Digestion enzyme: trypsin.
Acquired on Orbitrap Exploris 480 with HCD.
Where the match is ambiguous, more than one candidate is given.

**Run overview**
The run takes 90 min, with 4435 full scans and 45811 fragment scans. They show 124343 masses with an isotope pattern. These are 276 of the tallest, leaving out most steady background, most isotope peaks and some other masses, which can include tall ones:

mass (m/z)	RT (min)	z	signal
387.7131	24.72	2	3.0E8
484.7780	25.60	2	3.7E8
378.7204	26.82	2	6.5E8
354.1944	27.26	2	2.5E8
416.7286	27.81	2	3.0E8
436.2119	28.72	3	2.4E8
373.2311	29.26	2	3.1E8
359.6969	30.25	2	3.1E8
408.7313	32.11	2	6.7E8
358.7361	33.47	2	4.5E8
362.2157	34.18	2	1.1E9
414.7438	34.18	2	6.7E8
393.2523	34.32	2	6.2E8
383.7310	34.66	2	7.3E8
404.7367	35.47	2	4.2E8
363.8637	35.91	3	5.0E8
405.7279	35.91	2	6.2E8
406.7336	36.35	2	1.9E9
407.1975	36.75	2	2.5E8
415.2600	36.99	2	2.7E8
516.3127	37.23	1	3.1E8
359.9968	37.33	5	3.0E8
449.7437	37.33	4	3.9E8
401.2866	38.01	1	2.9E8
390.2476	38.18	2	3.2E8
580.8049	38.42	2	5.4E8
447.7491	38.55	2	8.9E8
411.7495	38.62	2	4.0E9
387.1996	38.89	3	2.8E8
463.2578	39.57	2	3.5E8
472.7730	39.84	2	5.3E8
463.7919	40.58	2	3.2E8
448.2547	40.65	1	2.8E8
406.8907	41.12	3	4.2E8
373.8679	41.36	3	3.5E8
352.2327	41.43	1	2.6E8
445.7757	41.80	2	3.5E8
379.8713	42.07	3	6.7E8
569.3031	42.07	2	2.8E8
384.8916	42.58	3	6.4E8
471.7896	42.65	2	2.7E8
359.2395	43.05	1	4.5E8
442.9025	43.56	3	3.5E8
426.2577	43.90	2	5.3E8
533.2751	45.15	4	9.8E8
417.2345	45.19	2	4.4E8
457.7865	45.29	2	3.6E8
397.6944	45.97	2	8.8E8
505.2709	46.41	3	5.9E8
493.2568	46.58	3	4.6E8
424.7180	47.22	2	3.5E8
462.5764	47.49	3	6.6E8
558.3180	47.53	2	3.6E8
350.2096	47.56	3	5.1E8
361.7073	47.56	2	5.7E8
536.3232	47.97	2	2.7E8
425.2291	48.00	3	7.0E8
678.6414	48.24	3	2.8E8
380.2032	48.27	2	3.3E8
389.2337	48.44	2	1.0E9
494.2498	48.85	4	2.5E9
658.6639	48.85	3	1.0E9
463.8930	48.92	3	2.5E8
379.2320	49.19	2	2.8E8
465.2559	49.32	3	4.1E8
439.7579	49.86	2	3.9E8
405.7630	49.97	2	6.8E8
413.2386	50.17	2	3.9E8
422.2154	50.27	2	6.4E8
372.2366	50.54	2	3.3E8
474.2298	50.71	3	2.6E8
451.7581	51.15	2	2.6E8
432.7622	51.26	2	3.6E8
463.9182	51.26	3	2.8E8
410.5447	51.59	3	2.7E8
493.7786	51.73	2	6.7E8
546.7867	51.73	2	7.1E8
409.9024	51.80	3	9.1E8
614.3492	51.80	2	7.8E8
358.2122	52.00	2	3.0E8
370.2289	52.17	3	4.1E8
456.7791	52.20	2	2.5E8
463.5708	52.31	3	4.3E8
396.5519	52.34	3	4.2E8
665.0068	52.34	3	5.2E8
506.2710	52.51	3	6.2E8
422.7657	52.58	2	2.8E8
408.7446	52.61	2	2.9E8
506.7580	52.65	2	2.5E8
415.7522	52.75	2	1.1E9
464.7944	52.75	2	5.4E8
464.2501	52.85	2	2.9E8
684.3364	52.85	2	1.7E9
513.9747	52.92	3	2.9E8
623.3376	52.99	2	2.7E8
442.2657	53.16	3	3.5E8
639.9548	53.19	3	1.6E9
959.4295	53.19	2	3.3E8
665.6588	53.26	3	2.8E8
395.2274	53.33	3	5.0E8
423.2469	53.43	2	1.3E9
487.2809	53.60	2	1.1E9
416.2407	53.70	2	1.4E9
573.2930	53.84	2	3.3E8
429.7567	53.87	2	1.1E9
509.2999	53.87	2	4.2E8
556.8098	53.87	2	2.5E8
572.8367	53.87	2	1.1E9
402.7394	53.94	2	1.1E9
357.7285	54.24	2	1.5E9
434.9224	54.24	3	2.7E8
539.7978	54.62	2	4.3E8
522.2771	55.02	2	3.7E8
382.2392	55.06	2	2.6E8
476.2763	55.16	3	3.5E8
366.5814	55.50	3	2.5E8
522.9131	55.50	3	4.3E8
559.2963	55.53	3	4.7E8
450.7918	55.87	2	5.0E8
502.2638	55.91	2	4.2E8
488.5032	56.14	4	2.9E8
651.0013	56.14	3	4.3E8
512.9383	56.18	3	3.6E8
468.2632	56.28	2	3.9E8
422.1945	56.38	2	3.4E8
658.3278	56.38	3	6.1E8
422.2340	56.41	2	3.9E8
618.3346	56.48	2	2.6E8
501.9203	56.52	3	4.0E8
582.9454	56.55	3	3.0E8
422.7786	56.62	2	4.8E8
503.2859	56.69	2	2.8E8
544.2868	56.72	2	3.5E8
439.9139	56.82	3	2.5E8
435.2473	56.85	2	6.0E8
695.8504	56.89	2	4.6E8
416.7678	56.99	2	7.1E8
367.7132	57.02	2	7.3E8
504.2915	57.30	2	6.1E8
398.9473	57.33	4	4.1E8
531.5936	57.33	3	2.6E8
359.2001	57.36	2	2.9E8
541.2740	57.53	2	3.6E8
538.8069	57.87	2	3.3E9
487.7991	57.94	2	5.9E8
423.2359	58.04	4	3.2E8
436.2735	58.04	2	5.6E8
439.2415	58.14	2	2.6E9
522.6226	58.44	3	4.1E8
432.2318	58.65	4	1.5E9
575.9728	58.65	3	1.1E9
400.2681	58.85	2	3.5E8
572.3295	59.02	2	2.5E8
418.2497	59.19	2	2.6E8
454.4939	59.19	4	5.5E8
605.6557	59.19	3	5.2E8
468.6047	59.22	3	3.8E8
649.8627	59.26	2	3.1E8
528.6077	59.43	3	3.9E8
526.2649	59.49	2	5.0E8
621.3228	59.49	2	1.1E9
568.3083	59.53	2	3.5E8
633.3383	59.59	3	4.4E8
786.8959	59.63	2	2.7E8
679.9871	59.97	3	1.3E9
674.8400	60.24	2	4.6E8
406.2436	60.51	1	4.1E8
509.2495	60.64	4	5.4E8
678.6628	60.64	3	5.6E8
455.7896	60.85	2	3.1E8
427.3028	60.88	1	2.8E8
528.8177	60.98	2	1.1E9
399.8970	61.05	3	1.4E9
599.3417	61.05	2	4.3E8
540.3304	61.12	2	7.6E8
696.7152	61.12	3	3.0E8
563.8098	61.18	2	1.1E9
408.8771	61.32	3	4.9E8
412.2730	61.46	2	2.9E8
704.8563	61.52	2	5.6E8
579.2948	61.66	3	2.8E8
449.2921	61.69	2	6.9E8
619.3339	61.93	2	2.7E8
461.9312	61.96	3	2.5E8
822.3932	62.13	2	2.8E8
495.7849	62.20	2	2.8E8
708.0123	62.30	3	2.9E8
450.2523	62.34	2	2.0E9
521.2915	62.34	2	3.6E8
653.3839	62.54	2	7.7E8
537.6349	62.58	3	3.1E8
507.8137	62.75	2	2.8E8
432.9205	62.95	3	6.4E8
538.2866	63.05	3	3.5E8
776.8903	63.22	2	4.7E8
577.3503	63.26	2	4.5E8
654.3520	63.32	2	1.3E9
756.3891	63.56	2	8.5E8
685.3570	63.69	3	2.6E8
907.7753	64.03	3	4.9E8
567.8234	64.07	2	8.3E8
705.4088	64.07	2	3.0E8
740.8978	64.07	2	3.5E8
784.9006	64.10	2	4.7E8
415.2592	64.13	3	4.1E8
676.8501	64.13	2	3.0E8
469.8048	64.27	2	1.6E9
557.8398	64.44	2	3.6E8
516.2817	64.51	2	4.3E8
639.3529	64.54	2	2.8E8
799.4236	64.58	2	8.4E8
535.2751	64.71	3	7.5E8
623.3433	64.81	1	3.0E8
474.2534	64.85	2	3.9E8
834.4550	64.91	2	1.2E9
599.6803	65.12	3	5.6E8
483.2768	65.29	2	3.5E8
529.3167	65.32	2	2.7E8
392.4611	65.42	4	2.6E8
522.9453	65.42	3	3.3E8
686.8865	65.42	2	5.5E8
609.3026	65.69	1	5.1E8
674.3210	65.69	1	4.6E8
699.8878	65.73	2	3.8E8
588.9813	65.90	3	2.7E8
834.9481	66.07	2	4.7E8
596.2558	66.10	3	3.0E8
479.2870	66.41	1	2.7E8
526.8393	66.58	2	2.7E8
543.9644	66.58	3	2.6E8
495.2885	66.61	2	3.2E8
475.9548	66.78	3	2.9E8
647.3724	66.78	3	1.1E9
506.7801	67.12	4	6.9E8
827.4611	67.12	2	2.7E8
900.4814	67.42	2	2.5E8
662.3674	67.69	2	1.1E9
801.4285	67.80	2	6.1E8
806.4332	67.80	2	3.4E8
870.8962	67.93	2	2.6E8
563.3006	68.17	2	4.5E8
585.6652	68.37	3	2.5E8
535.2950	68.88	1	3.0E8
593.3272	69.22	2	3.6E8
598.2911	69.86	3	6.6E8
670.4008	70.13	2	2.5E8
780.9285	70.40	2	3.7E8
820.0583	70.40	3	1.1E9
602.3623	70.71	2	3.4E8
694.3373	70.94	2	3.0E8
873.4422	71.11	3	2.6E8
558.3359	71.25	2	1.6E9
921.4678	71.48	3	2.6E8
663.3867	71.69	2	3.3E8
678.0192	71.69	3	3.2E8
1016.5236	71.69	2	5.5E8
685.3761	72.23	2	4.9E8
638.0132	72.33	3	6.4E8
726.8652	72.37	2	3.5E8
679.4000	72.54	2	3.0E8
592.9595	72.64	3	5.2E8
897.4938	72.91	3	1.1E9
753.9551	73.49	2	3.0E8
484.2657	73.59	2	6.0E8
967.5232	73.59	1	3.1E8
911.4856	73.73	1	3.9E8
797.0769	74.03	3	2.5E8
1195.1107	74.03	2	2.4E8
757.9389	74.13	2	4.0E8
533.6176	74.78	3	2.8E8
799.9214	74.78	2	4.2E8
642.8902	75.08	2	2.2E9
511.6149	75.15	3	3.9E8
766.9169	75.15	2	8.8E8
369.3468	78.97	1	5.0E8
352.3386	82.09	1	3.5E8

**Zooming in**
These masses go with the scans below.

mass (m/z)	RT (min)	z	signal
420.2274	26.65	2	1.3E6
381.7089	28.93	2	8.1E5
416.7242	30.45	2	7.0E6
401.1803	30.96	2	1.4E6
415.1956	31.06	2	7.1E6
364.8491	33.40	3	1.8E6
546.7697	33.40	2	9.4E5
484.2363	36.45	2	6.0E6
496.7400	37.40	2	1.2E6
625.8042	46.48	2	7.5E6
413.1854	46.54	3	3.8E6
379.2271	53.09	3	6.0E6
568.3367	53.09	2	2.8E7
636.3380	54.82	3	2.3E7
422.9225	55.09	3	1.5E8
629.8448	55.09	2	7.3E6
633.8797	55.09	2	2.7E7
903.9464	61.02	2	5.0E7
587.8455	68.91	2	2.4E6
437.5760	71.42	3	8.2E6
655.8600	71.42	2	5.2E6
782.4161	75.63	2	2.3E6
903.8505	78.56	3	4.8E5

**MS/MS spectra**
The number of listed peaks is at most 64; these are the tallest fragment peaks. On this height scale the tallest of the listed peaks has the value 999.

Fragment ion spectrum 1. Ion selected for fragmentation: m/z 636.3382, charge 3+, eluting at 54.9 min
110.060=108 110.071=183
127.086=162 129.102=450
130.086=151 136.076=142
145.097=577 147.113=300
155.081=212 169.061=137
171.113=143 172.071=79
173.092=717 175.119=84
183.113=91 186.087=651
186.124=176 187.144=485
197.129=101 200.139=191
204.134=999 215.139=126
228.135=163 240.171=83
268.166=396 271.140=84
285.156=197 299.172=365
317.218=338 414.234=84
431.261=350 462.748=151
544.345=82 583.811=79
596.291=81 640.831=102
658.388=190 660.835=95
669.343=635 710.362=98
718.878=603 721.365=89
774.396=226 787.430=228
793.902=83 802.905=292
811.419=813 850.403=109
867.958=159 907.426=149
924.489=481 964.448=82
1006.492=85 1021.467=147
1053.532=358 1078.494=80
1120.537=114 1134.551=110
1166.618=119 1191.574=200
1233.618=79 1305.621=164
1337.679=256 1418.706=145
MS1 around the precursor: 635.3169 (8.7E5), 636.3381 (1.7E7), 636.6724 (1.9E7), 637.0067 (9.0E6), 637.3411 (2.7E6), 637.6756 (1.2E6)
ID: ATIGQVGNLEHENINIGK (prob. 99%)
Annotation:
110.071  Imm-H
129.102  y1-H2O
130.086  y1-NH3
145.097  a2
147.113  y1
155.081  b2-H2O
171.113  internal-IG
172.071  internal-GN
173.092  b2
186.087  internal-GQ
186.124  y2-H2O
187.144  internal-TI-CO
197.129  internal-TI-H2O
200.139  internal-QV-CO
204.134  y2
215.139  internal-TI
228.135  internal-QV
268.166  b3-H2O
271.140  internal-VGN
285.156  internal-GQV
299.172  internal-IGQ
317.218  y3
414.234  y4-NH3
431.261  y4
462.748  y8++
544.345  y5
583.811  y10++
640.831  y11++
658.388  y6
660.835  y12-NH3++
669.343  y12++
710.362  y13-NH3++
718.878  y13++
774.396  y14-NH3++
787.430  y7
802.905  y15-NH3++
811.419  y15++
867.958  y16++
924.489  y8
1053.532  y9
1166.618  y10
1337.679  y12

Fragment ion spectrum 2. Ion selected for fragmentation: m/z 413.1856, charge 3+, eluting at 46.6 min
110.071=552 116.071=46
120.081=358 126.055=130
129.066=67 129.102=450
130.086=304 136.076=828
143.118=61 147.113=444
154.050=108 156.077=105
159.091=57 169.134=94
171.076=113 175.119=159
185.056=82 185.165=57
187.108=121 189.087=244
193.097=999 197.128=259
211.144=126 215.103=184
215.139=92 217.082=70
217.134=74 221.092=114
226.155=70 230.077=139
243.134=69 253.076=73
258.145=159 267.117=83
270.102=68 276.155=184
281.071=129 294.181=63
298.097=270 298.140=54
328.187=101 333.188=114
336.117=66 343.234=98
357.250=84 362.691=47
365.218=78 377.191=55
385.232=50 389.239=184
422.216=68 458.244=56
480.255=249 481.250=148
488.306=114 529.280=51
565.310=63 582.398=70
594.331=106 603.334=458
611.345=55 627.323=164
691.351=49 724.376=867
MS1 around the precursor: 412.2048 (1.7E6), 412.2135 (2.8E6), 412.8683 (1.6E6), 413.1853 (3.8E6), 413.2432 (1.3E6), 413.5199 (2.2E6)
ID: SEC[+57.0215]HPFFTGR (prob. 99%)
Annotation:
110.071  Imm-H
120.081  Imm-F
175.119  y1
189.087  a2
217.082  b2
333.188  y3
362.691  y6++
422.216  y7-H2O++
480.255  y4
627.323  y5
724.376  y6

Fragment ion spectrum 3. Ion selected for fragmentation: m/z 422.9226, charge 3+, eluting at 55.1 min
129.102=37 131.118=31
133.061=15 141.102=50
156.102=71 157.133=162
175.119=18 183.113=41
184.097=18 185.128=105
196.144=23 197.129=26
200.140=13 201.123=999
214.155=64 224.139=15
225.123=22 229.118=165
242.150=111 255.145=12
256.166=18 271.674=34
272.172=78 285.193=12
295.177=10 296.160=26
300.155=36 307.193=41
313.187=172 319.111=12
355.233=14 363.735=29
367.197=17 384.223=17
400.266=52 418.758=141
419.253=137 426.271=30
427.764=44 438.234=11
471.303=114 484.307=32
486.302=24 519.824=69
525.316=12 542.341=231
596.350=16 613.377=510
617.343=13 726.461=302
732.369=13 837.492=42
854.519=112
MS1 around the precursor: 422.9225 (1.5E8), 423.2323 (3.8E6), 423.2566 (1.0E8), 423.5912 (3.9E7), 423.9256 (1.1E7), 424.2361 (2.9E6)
ID: DIALQIAAAKPR (prob. 99%)
Annotation:
157.133  internal-IA-CO
175.119  y1
185.128  internal-IA
200.140  internal-AK
201.123  a2
214.155  internal-LQ-CO
229.118  b2
242.150  internal-LQ
255.145  y2-NH3
256.166  internal-IAA
271.674  y5++
272.172  y2
300.155  b3
307.193  y6++
313.187  internal-ALQ
355.233  internal-LQI
363.735  y7++
384.223  internal-QIAA
400.266  y3
419.253  y8-NH3++
426.271  internal-IALQ
427.764  y8++
471.303  y4
484.307  y9++
519.824  y10++
525.316  y5-NH3
542.341  y5
596.350  y6-NH3
613.377  y6
726.461  y7
837.492  y8-NH3
854.519  y8

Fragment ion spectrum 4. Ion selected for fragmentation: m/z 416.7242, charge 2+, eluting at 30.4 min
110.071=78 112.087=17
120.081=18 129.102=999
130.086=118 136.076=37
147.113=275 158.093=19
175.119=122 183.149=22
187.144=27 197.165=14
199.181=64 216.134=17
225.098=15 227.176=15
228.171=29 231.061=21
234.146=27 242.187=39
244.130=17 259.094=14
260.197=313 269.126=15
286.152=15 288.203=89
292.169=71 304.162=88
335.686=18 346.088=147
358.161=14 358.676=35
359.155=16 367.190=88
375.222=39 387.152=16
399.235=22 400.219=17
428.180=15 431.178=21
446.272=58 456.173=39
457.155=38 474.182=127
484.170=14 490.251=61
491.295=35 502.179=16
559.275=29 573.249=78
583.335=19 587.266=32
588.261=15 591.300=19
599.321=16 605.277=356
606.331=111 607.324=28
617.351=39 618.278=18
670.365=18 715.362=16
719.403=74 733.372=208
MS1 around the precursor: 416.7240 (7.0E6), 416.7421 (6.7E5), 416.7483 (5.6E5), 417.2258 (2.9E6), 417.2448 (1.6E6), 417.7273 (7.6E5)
ID: VKDDDIK (prob. 99%)
Annotation:
129.102  y1-H2O
130.086  y1-NH3
147.113  y1
228.171  b2
242.187  y2-H2O
260.197  y2
346.088  internal-DDD
358.676  y6-NH3++
359.155  internal-KDD
367.190  y6++
375.222  y3
474.182  internal-KDDD
490.251  y4
573.249  b5
587.266  y5-H2O
605.277  y5
715.362  y6-H2O
733.372  y6

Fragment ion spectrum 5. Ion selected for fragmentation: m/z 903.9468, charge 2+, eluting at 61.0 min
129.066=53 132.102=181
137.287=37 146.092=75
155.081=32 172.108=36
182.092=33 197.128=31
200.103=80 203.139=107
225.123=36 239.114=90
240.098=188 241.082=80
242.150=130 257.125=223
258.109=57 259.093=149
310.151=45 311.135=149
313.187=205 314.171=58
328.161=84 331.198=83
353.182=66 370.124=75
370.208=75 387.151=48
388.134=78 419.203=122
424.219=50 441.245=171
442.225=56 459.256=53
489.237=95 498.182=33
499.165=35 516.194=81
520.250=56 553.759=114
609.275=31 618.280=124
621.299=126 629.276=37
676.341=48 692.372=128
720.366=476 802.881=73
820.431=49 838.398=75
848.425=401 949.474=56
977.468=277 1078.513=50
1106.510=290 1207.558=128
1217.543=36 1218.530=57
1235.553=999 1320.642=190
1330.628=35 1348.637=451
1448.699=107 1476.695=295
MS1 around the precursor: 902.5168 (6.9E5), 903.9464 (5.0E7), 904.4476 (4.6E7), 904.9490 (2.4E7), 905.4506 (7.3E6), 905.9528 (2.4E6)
ID: RFDTTVQEEEIQQAL (prob. 99%)
Annotation:
132.102  y1
172.108  internal-QA-CO
200.103  internal-QA
203.139  y2
240.098  internal-QE-H2O
241.082  internal-EE-H2O
242.150  internal-IQ
257.125  internal-QQ
258.109  internal-QE
259.093  internal-EE
313.187  y3-H2O
314.171  y3-NH3
328.161  internal-QQA
331.198  y3
370.124  internal-EEE-H2O
370.208  internal-IQQ
387.151  internal-QEE
388.134  internal-EEE
419.203  b3
441.245  y4-H2O
442.225  y4-NH3
459.256  y4
489.237  b8++
516.194  internal-QEEE
520.250  b4
553.759  b9++
609.275  b10-H2O++
618.280  b10++
621.299  b5
692.372  a6
720.366  b6
802.881  b13++
820.431  a7
838.398  b14++
848.425  b7
949.474  a8
977.468  b8
1078.513  a9
1106.510  b9
1207.558  a10
1217.543  b10-H2O
1218.530  b10-NH3
1235.553  b10
1320.642  a11
1330.628  b11-H2O
1348.637  b11
1448.699  a12
1476.695  b12

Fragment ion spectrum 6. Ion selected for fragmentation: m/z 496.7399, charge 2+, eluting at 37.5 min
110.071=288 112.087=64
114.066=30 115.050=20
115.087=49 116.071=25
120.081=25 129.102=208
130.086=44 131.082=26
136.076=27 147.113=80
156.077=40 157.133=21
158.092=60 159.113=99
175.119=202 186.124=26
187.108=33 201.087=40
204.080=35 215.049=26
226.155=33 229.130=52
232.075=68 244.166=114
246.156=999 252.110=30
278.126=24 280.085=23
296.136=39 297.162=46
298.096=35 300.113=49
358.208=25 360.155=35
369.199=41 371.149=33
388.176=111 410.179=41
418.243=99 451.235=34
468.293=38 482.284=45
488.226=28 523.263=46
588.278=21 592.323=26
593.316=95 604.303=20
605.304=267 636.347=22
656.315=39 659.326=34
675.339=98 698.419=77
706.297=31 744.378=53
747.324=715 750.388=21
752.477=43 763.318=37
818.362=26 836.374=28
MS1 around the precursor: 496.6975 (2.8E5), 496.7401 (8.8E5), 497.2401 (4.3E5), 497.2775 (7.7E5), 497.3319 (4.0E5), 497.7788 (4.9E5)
ID: AC[+57.0215]RPFDAR (prob. 95%)
Annotation:
112.087  Imm-R-NH3
120.081  Imm-F
158.092  y1-NH3
175.119  y1
204.080  a2
229.130  y2-NH3
232.075  b2
246.156  y2
360.155  internal-PFD
371.149  b3-NH3
388.176  b3
488.226  parent-NH3++
588.278  y5-NH3
605.304  y5
744.378  y6-NH3
747.324  b6
818.362  b7

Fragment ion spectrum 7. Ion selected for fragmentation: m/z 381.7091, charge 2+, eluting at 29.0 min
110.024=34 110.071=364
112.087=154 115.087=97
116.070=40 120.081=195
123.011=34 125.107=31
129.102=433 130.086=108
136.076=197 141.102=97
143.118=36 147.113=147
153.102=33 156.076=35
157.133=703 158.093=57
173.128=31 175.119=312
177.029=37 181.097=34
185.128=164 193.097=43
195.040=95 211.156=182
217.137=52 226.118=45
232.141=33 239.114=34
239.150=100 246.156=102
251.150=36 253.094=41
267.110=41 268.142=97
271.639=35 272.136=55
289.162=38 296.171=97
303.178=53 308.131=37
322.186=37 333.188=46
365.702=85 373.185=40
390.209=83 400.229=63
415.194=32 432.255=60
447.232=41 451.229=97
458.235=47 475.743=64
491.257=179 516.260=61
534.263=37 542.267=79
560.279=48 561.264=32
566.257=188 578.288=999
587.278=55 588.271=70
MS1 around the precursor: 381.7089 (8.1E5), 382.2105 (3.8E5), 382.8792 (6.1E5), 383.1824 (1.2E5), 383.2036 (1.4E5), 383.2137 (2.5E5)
ID: ALSTTNR (prob. 98%)
Annotation:
112.087  Imm-R-NH3
157.133  a2
158.093  y1-NH3
175.119  y1
185.128  b2
272.136  y2-NH3
289.162  y2
373.185  y3-NH3
390.209  y3
491.257  y4
560.279  y5-H2O
561.264  y5-NH3
578.288  y5

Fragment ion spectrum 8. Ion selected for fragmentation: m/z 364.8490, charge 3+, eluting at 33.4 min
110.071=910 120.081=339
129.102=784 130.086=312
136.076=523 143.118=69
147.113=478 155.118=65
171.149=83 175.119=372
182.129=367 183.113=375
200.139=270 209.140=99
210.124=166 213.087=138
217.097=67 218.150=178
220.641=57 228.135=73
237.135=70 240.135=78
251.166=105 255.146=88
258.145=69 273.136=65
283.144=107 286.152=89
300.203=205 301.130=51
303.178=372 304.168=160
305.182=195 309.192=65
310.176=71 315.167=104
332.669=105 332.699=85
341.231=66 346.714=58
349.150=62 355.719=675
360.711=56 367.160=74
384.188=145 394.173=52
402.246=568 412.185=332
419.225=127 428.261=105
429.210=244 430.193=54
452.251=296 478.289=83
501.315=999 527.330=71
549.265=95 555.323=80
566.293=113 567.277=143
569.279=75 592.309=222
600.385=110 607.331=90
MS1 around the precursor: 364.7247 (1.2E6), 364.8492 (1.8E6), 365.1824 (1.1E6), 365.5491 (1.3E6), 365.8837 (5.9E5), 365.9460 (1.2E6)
ID: KEGNPDFSAK (prob. 99%)
Annotation:
120.081  Imm-F
129.102  y1-H2O
130.086  y1-NH3
147.113  y1
200.139  y2-H2O
218.150  y2
240.135  b2-H2O
258.145  b2
305.182  y3
315.167  b3
332.669  y6++
412.185  b4-NH3
429.210  b4
452.251  y4
549.265  y5-H2O
567.277  y5

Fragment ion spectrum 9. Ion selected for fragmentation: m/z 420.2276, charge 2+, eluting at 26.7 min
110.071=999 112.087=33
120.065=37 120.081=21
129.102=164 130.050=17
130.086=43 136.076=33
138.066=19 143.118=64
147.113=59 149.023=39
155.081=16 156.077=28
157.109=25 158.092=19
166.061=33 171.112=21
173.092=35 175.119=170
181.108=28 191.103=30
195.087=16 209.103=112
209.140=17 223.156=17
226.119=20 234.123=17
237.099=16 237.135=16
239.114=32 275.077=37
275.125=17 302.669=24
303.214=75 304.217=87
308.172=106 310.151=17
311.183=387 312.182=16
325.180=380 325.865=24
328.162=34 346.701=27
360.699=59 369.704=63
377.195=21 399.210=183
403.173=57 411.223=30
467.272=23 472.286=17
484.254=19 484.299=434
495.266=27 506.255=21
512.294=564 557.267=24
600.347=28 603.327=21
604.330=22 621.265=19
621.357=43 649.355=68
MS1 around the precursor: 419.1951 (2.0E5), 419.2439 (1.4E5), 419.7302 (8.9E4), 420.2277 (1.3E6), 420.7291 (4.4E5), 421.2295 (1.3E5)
ID: RGGQIHAT (prob. 45%)
Annotation:
110.071  Imm-H
112.087  Imm-R-NH3
120.065  y1
173.092  y2-H2O
181.108  internal-HA-CO
191.103  y2
209.103  internal-HA
310.151  y3-H2O
325.180  b6++
328.162  y3
360.699  b7++
399.210  b4
411.223  parent-H2O++
484.299  a5
495.266  b5-NH3
512.294  b5
621.357  a6
649.355  b6

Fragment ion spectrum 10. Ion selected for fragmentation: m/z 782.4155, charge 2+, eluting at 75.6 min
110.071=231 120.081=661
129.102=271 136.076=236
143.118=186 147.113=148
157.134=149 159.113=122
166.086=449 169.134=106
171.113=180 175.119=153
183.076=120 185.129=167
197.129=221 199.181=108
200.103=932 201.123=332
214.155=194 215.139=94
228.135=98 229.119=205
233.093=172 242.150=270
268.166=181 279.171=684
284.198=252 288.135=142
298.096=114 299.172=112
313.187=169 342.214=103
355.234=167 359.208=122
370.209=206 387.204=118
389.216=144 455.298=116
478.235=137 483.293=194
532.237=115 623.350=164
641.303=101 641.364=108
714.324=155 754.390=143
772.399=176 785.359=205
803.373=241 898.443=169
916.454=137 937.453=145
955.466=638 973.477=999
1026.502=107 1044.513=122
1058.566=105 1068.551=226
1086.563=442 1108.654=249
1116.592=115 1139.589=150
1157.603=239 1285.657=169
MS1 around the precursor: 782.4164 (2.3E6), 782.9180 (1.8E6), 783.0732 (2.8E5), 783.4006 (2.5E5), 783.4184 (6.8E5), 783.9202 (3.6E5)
ID: IGIAGAGTMGSGIAQIF (prob. 99%)
Annotation:
120.081  Imm-F
143.118  a2
157.134  internal-IA-CO
166.086  y1
171.113  b2
185.129  internal-IA
200.103  internal-AQ
214.155  internal-QI-CO
242.150  internal-QI
279.171  y2
284.198  b3
299.172  internal-GIAG
313.187  internal-IAQ
355.234  b4
370.209  internal-GIAQ
389.216  y3-H2O
455.298  a6
483.293  b6
623.350  b8-H2O
641.364  b8
754.390  b9-H2O
772.399  b9
898.443  b11-H2O
916.454  b11
955.466  b12-H2O
973.477  b12
1058.566  a13
1068.551  b13-H2O
1086.563  b13
1139.589  b14-H2O
1157.603  b14
1285.657  b15

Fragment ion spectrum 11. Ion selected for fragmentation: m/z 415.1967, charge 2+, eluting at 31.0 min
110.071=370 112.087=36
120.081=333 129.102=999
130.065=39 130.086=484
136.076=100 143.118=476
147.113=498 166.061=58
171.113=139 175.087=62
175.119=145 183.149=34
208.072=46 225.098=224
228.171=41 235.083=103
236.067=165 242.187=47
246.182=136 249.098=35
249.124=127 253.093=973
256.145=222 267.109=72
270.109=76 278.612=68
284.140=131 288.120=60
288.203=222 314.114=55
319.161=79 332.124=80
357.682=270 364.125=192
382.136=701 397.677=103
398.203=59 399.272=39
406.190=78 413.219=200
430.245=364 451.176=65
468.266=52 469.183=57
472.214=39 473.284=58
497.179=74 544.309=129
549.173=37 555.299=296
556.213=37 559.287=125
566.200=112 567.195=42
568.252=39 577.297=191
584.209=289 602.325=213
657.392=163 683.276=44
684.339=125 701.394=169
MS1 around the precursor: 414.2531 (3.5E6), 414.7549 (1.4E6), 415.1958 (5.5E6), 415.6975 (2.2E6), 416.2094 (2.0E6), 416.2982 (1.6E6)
ID: SHPM[+15.9949]DVK (prob. 95%)
Annotation:
110.071  Imm-H
129.102  y1-H2O
130.086  y1-NH3
147.113  y1
225.098  b2
228.171  y2-H2O
246.182  y2
406.190  parent-H2O++
451.176  b4-H2O
469.183  b4
497.179  internal-HPM[+15.9949]D
556.213  a5
566.200  b5-H2O
584.209  b5
683.276  b6

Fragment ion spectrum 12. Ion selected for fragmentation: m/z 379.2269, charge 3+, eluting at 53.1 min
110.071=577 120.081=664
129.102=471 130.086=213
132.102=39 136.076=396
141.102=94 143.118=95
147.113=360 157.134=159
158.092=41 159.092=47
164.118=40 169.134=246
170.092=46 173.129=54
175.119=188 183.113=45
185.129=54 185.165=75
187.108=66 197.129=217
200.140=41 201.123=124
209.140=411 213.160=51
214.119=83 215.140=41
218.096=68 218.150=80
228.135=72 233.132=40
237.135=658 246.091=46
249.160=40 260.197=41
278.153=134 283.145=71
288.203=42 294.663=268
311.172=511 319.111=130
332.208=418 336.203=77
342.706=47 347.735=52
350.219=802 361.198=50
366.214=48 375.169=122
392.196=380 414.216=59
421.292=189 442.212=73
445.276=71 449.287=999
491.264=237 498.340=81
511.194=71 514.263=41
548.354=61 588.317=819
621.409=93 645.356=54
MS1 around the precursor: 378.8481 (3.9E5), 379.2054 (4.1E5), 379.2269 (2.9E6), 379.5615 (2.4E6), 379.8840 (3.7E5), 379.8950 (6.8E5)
ID: HVIVVPVNMK (prob. 99%)
Annotation:
110.071  Imm-H
129.102  y1-H2O
130.086  y1-NH3
147.113  y1
169.134  internal-VP-CO
185.165  internal-VI-CO
197.129  internal-VP
209.140  a2
213.160  internal-VI
214.119  internal-VN
218.096  internal-NM-CO
237.135  b2
246.091  internal-NM
278.153  y2
294.663  y5++
311.172  internal-PVN
332.208  b3-H2O
350.219  b3
375.169  y3-NH3
392.196  y3
421.292  a4
442.212  internal-PVNM
449.287  b4
491.264  y4
548.354  b5
588.317  y5

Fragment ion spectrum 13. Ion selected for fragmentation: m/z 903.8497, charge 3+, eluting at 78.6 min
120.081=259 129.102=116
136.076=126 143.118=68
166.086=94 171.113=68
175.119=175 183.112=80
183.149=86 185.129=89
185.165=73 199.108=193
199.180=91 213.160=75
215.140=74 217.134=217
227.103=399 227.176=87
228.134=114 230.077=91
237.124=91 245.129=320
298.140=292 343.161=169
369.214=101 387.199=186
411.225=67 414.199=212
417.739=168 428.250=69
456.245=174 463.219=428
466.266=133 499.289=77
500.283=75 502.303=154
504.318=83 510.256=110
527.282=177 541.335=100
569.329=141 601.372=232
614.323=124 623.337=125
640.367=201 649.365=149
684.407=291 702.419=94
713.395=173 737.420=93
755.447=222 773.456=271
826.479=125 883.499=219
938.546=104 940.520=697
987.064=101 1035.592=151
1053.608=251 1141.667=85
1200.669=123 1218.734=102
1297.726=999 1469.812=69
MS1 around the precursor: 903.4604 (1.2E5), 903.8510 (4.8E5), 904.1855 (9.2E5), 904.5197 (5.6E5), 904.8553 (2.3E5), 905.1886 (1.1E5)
ID: ILDNIAPPPPLVTAPFIGGIVNLPDR (prob. 99%)
Annotation:
120.081  Imm-F
143.118  internal-IG-CO
171.113  internal-IG
175.119  y1
185.129  internal-IA
185.165  internal-LV-CO
199.180  a2
213.160  internal-LV
217.134  internal-PF-CO
227.176  b2
228.134  internal-NI
230.077  internal-DN
245.129  internal-PF
343.161  internal-LDN
369.214  internal-VTAP
387.199  y3
414.199  internal-DNIA
428.250  a4
456.245  b4
500.283  y4
502.303  internal-PPPPL
504.318  internal-PPPLV
541.335  a5
569.329  b5
601.372  internal-PPPPLV
614.323  y5
623.337  b6-NH3
640.367  b6
649.365  y12++
713.395  y6
737.420  b7
826.479  y7
883.499  y8
938.546  y18++
940.520  y9
987.064  y19++
1035.592  y20++
1053.608  y10
1141.667  b11
1200.669  y11
1297.726  y12
1469.812  y14

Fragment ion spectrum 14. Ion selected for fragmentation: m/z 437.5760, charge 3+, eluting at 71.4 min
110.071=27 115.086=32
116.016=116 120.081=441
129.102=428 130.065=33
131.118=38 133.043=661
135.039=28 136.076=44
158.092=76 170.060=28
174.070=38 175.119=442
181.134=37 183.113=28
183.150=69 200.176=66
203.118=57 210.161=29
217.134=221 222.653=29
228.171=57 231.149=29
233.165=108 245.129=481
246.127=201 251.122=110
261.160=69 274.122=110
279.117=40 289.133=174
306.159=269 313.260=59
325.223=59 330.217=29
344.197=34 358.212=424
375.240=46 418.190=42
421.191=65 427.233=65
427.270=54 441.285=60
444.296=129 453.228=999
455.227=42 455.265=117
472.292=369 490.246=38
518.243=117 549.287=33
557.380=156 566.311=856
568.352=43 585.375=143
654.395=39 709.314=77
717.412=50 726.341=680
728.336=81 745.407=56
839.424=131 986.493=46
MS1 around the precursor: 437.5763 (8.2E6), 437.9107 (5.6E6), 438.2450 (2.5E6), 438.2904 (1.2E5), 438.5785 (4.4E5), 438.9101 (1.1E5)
ID: KVPFLC[+57.0215]LFMR (prob. 99%)
Annotation:
120.081  Imm-F
133.043  Imm-C(cam)
158.092  y1-NH3
175.119  y1
200.176  a2
210.161  b2-H2O
217.134  internal-PF-CO
228.171  b2
233.165  internal-FL-CO
245.129  internal-PF
246.127  internal-LC[+57.0215]-CO
251.122  internal-FM-CO
261.160  internal-FL
274.122  internal-LC[+57.0215]
279.117  internal-FM
289.133  y2-NH3
306.159  y2
325.223  b3
344.197  internal-VPF
358.212  internal-PFL
421.191  internal-FLC[+57.0215]
444.296  a4
453.228  y3
455.265  b4-NH3
472.292  b4
518.243  internal-PFLC[+57.0215]
549.287  y4-NH3
557.380  a5
566.311  y4
568.352  b5-NH3
585.375  b5
709.314  y5-NH3
717.412  a6
726.341  y5
745.407  b6
839.424  y6
986.493  y7

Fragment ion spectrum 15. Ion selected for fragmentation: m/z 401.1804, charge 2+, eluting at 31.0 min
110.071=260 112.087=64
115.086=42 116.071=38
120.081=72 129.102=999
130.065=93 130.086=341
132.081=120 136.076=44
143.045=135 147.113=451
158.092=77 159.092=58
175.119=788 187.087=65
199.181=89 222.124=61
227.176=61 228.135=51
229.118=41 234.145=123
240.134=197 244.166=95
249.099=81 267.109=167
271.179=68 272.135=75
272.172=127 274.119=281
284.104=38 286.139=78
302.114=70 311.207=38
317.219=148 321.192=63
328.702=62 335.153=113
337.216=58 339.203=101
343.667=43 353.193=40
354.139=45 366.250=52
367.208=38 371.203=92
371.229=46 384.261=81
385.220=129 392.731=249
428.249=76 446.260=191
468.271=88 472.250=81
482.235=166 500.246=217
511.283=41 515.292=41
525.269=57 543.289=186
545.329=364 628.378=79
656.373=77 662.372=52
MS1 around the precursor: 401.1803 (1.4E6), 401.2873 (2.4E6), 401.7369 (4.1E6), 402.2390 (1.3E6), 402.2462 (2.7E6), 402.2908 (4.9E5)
ID: unknown

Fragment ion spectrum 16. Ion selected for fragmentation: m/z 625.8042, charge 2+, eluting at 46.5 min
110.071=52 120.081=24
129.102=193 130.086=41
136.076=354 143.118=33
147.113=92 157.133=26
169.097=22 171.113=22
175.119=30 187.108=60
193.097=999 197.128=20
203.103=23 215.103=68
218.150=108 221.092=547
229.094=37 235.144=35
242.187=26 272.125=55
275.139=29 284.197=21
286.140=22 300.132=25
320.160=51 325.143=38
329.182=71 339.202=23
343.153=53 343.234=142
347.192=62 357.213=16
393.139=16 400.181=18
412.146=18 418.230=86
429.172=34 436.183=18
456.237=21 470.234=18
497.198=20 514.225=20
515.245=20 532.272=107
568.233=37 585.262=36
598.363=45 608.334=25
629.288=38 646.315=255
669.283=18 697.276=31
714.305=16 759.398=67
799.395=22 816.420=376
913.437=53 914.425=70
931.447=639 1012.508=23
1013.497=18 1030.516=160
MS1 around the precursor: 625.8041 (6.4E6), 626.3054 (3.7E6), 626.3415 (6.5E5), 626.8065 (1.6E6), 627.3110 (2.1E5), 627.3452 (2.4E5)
ID: GYVDGLNNAEAK (prob. 99%)
Annotation:
129.102  y1-H2O
130.086  y1-NH3
136.076  Imm-Y
143.118  internal-GL-CO
147.113  y1
171.113  internal-GL
187.108  internal-VD-CO
193.097  a2
215.103  internal-VD
218.150  y2
221.092  b2
229.094  internal-NN
272.125  internal-VDG
286.140  internal-DGL
300.132  internal-NNA
320.160  b3
329.182  y3-H2O
347.192  y3
400.181  internal-DGLN
418.230  y4
429.172  internal-NNAE
515.245  y5-NH3
532.272  y5
629.288  y6-NH3
646.315  y6
759.398  y7
799.395  y8-NH3
816.420  y8
913.437  y9-H2O
914.425  y9-NH3
931.447  y9
1012.508  y10-H2O
1013.497  y10-NH3
1030.516  y10

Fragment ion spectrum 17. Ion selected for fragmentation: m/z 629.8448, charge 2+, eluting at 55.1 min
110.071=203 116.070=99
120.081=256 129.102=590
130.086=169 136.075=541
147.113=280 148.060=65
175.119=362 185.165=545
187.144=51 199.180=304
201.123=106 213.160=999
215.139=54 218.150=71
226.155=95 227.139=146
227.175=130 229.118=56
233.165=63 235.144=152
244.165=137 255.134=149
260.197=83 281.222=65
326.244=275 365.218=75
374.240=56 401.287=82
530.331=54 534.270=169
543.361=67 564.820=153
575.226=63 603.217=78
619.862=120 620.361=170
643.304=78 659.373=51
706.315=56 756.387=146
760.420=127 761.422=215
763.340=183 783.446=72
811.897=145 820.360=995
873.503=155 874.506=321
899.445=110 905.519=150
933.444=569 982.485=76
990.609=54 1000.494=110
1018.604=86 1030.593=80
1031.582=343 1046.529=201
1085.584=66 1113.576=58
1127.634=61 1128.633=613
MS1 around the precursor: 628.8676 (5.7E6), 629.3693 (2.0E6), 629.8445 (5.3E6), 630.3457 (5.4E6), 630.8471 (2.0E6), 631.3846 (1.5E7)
ID: VLIIGGGDC[+57.0215]GVAK (prob. 99%)
Annotation:
129.102  y1-H2O
130.086  y1-NH3
147.113  y1
185.165  a2
201.123  y2-NH3
213.160  b2
218.150  y2
326.244  b3
374.240  y4
534.270  y5
706.315  y7
763.340  y8
820.360  y9
933.444  y10
1046.529  y11

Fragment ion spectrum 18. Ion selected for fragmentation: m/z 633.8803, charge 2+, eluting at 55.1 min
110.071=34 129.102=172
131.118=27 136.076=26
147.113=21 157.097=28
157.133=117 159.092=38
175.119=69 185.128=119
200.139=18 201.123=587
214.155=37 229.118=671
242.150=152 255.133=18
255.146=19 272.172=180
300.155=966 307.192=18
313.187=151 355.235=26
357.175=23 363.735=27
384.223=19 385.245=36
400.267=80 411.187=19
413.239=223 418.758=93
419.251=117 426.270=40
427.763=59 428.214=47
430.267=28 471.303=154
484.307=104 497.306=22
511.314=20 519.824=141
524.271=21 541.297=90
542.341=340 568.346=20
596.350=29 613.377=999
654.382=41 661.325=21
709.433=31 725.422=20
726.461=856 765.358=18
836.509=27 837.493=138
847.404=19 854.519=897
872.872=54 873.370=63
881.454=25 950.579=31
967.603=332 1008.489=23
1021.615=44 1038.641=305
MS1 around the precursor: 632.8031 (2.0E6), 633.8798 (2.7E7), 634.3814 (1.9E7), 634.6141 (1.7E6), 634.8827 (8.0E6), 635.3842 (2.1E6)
The same neutral mass as scan 3, at another charge and at about the same time. Shared peaks include that scan's y6, y6++, y7, y7++, y8, y8++, y9++ and y10++.
ID: DIALQIAAAKPR (prob. 99%)
Annotation:
157.133  internal-IA-CO
175.119  y1
185.128  internal-IA
200.139  internal-AK
201.123  a2
214.155  internal-LQ-CO
229.118  b2
242.150  internal-LQ
255.146  y2-NH3
272.172  y2
300.155  b3
307.192  y6++
313.187  internal-ALQ
355.235  internal-LQI
363.735  y7++
384.223  internal-QIAA
385.245  a4
400.267  y3
413.239  b4
419.251  y8-NH3++
426.270  internal-IALQ
427.763  y8++
471.303  y4
484.307  y9++
511.314  y10-NH3++
519.824  y10++
524.271  b5-NH3
541.297  b5
542.341  y5
596.350  y6-NH3
613.377  y6
654.382  b6
709.433  y7-NH3
725.422  b7
726.461  y7
837.493  y8-NH3
854.519  y8
950.579  y9-NH3
967.603  y9
1021.615  y10-NH3
1038.641  y10

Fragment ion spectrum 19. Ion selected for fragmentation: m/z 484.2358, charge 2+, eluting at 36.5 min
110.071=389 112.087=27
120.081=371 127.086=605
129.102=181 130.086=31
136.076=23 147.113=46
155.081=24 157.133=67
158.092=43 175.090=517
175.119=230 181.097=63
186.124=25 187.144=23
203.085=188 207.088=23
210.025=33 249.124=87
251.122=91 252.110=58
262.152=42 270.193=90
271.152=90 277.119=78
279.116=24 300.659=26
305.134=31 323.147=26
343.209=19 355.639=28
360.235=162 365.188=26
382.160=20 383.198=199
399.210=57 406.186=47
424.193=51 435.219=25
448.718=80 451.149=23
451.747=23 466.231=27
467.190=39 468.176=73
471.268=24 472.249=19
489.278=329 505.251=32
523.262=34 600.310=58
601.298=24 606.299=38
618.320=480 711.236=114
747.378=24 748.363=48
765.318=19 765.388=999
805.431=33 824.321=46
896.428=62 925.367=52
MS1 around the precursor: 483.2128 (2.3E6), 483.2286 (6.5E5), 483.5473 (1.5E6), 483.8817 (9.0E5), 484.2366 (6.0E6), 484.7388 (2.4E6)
ID: AMFEEGKR (prob. 99%)
Annotation:
112.087  Imm-R-NH3
120.081  Imm-F
158.092  y1-NH3
175.090  a2
175.119  y1
186.124  internal-GK
203.085  b2
249.124  internal-FE-CO
251.122  internal-MF-CO
277.119  internal-FE
279.116  internal-MF
300.659  y5-H2O++
343.209  y3-NH3
360.235  y3
383.198  y6++
448.718  y7++
471.268  y4-H2O
472.249  y4-NH3
489.278  y4
600.310  y5-H2O
601.298  y5-NH3
618.320  y5
747.378  y6-H2O
748.363  y6-NH3
765.388  y6
896.428  y7

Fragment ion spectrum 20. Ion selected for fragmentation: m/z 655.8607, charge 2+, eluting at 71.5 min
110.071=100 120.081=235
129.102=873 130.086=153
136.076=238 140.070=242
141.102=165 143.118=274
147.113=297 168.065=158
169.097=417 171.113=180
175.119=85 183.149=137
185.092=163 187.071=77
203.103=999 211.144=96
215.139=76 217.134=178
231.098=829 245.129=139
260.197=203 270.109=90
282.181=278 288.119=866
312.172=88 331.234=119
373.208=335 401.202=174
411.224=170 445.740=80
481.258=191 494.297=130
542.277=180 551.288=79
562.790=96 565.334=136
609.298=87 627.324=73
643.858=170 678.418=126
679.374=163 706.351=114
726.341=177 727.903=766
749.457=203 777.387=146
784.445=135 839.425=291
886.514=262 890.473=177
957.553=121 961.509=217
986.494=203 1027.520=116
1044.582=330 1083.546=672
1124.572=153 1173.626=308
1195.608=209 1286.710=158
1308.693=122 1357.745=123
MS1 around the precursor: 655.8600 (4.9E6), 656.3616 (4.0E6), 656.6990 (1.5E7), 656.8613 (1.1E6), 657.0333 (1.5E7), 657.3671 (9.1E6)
Same neutral mass as scan 14, at another charge and at about the same time. Shared peaks include that scan's y1, y5, y6 and y7.
ID: KVPFLC[+57.0215]LFMR (prob. 99%)
Annotation:
120.081  Imm-F
175.119  y1
211.144  b2-NH3
373.208  b6++
542.277  y8++
726.341  y5
839.425  y6
986.494  y7
1083.546  y8
Probable co-eluting peptide: TEGILPALESAHALAYALK (3+), giving y1 147.113, b2 231.098, y2 260.197, b3 288.119, y3 331.234, b4 401.202, y4 494.297, y5 565.334, y6 678.418, y7 749.457, y8 886.514, y9 957.553, y10 1044.582, y11 1173.626, y12 1286.710, y13 1357.745

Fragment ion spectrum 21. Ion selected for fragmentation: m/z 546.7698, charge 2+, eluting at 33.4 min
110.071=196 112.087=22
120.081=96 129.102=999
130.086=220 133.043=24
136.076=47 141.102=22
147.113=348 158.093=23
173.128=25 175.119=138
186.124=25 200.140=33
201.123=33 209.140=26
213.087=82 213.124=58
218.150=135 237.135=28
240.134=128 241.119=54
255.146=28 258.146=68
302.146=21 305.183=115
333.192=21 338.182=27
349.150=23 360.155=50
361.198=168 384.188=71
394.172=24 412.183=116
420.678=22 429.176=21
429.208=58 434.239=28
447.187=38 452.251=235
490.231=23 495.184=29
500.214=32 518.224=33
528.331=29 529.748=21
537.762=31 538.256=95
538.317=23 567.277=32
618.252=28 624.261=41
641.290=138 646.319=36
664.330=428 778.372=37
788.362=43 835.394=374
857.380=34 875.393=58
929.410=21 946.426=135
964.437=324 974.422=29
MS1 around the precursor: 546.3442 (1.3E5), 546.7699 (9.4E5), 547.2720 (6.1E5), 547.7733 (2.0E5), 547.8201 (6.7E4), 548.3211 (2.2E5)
Same neutral mass as scan 8, in a different charge state and at about the same time. The peaks in common include scan 8's b2, b4, y1, y2, y3, y4 and y5.
ID: KEGNPDFSAK (prob. 99%)
Annotation:
120.081  Imm-F
129.102  y1-H2O
130.086  y1-NH3
147.113  y1
200.140  y2-H2O
201.123  y2-NH3
213.087  internal-PD
218.150  y2
240.134  b2-H2O
241.119  b2-NH3
258.146  b2
305.183  y3
360.155  internal-PDF
412.183  b4-NH3
429.208  b4
434.239  y4-H2O
447.187  internal-PDFS
452.251  y4
518.224  internal-PDFSA
537.762  parent-H2O++
538.256  parent-NH3++
567.277  y5
624.261  b6-NH3
641.290  b6
646.319  y6-H2O
664.330  y6
778.372  y7
788.362  b7
835.394  y8
857.380  b8-H2O
875.393  b8
946.426  b9
964.437  y9

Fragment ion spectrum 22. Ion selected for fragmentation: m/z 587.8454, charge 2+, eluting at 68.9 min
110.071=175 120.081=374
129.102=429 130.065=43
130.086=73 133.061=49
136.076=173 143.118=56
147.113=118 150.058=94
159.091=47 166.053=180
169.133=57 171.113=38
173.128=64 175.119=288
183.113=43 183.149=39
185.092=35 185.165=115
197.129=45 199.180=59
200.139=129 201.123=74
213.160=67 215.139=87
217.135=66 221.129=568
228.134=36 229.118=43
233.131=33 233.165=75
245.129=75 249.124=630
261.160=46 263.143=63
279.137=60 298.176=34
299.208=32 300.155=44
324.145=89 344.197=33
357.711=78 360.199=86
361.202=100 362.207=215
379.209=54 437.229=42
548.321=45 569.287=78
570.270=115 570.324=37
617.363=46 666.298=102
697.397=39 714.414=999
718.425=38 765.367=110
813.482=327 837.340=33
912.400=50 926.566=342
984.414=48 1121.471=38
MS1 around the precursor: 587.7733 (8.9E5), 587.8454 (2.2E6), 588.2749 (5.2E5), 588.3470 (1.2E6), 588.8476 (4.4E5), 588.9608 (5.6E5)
ID: TFIVPSILER (prob. 99%)
Annotation:
120.081  Imm-F
169.133  internal-VP-CO
173.128  internal-SI-CO
175.119  y1
183.113  internal-SI-H2O
185.092  internal-PS
185.165  internal-IV-CO
197.129  internal-VP
201.123  internal-SI
213.160  internal-IV
221.129  a2
233.165  internal-FI-CO
249.124  b2
261.160  internal-FI
298.176  internal-PSI
344.197  b3-H2O
357.711  y6++
362.207  b3
617.363  y5
714.414  y6
813.482  y7
926.566  y8

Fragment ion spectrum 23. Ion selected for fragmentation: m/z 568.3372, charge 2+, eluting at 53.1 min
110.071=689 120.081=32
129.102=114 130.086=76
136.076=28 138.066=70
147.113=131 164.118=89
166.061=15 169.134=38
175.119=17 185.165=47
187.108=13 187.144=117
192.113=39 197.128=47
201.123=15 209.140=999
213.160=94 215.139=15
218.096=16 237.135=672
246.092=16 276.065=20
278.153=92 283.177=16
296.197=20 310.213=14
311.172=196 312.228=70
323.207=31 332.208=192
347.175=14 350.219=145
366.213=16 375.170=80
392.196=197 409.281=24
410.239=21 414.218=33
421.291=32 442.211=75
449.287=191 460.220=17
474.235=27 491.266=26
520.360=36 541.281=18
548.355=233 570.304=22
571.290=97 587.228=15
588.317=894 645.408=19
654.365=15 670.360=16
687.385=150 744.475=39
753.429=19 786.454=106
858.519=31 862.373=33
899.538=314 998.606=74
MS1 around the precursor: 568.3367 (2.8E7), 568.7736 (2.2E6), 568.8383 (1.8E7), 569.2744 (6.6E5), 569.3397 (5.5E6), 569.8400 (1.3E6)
Same neutral mass as scan 12, in a different charge state and at about the same time. The peaks in common include that scan's b3, b4, b5, y1, y2, y3, y4 and y5.
ID: HVIVVPVNMK (prob. 99%)
Annotation:
110.071  Imm-H
129.102  y1-H2O
130.086  y1-NH3
147.113  y1
169.134  internal-VP-CO
185.165  internal-VI-CO
197.128  internal-VP
209.140  a2
213.160  internal-VI
218.096  internal-NM-CO
237.135  b2
246.092  internal-NM
278.153  y2
296.197  internal-VVP
311.172  internal-PVN
312.228  internal-VIV
323.207  b6++
332.208  b3-H2O
350.219  b3
375.170  y3-NH3
392.196  y3
409.281  internal-IVVP
410.239  internal-VPVN
421.291  a4
442.211  internal-PVNM
449.287  b4
474.235  y4-NH3
491.266  y4
520.360  a5
548.355  b5
571.290  y5-NH3
588.317  y5
645.408  b6
670.360  y6-NH3
687.385  y6
744.475  b7
786.454  y7
858.519  b8
899.538  y8
998.606  y9

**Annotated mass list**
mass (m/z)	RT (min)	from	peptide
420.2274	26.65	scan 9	RGGQIHAT (only a guess)
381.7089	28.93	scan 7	ALSTTNR
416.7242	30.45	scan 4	VKDDDIK
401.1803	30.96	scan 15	unknown
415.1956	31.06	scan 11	SHPM[+15.9949]DVK
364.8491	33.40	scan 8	KEGNPDFSAK
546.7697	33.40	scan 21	KEGNPDFSAK
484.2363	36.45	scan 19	AMFEEGKR
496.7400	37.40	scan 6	AC[+57.0215]RPFDAR
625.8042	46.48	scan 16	GYVDGLNNAEAK
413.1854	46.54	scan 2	SEC[+57.0215]HPFFTGR
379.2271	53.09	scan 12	HVIVVPVNMK
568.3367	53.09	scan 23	HVIVVPVNMK
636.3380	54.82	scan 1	ATIGQVGNLEHENINIGK
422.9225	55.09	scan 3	DIALQIAAAKPR
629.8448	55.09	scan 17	VLIIGGGDC[+57.0215]GVAK
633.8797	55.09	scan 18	DIALQIAAAKPR
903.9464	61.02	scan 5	RFDTTVQEEEIQQAL
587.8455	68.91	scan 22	TFIVPSILER
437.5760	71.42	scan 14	KVPFLC[+57.0215]LFMR
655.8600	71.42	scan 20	KVPFLC[+57.0215]LFMR
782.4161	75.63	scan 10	IGIAGAGTMGSGIAQIF
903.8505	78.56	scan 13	ILDNIAPPPPLVTAPFIGGIVNLPDR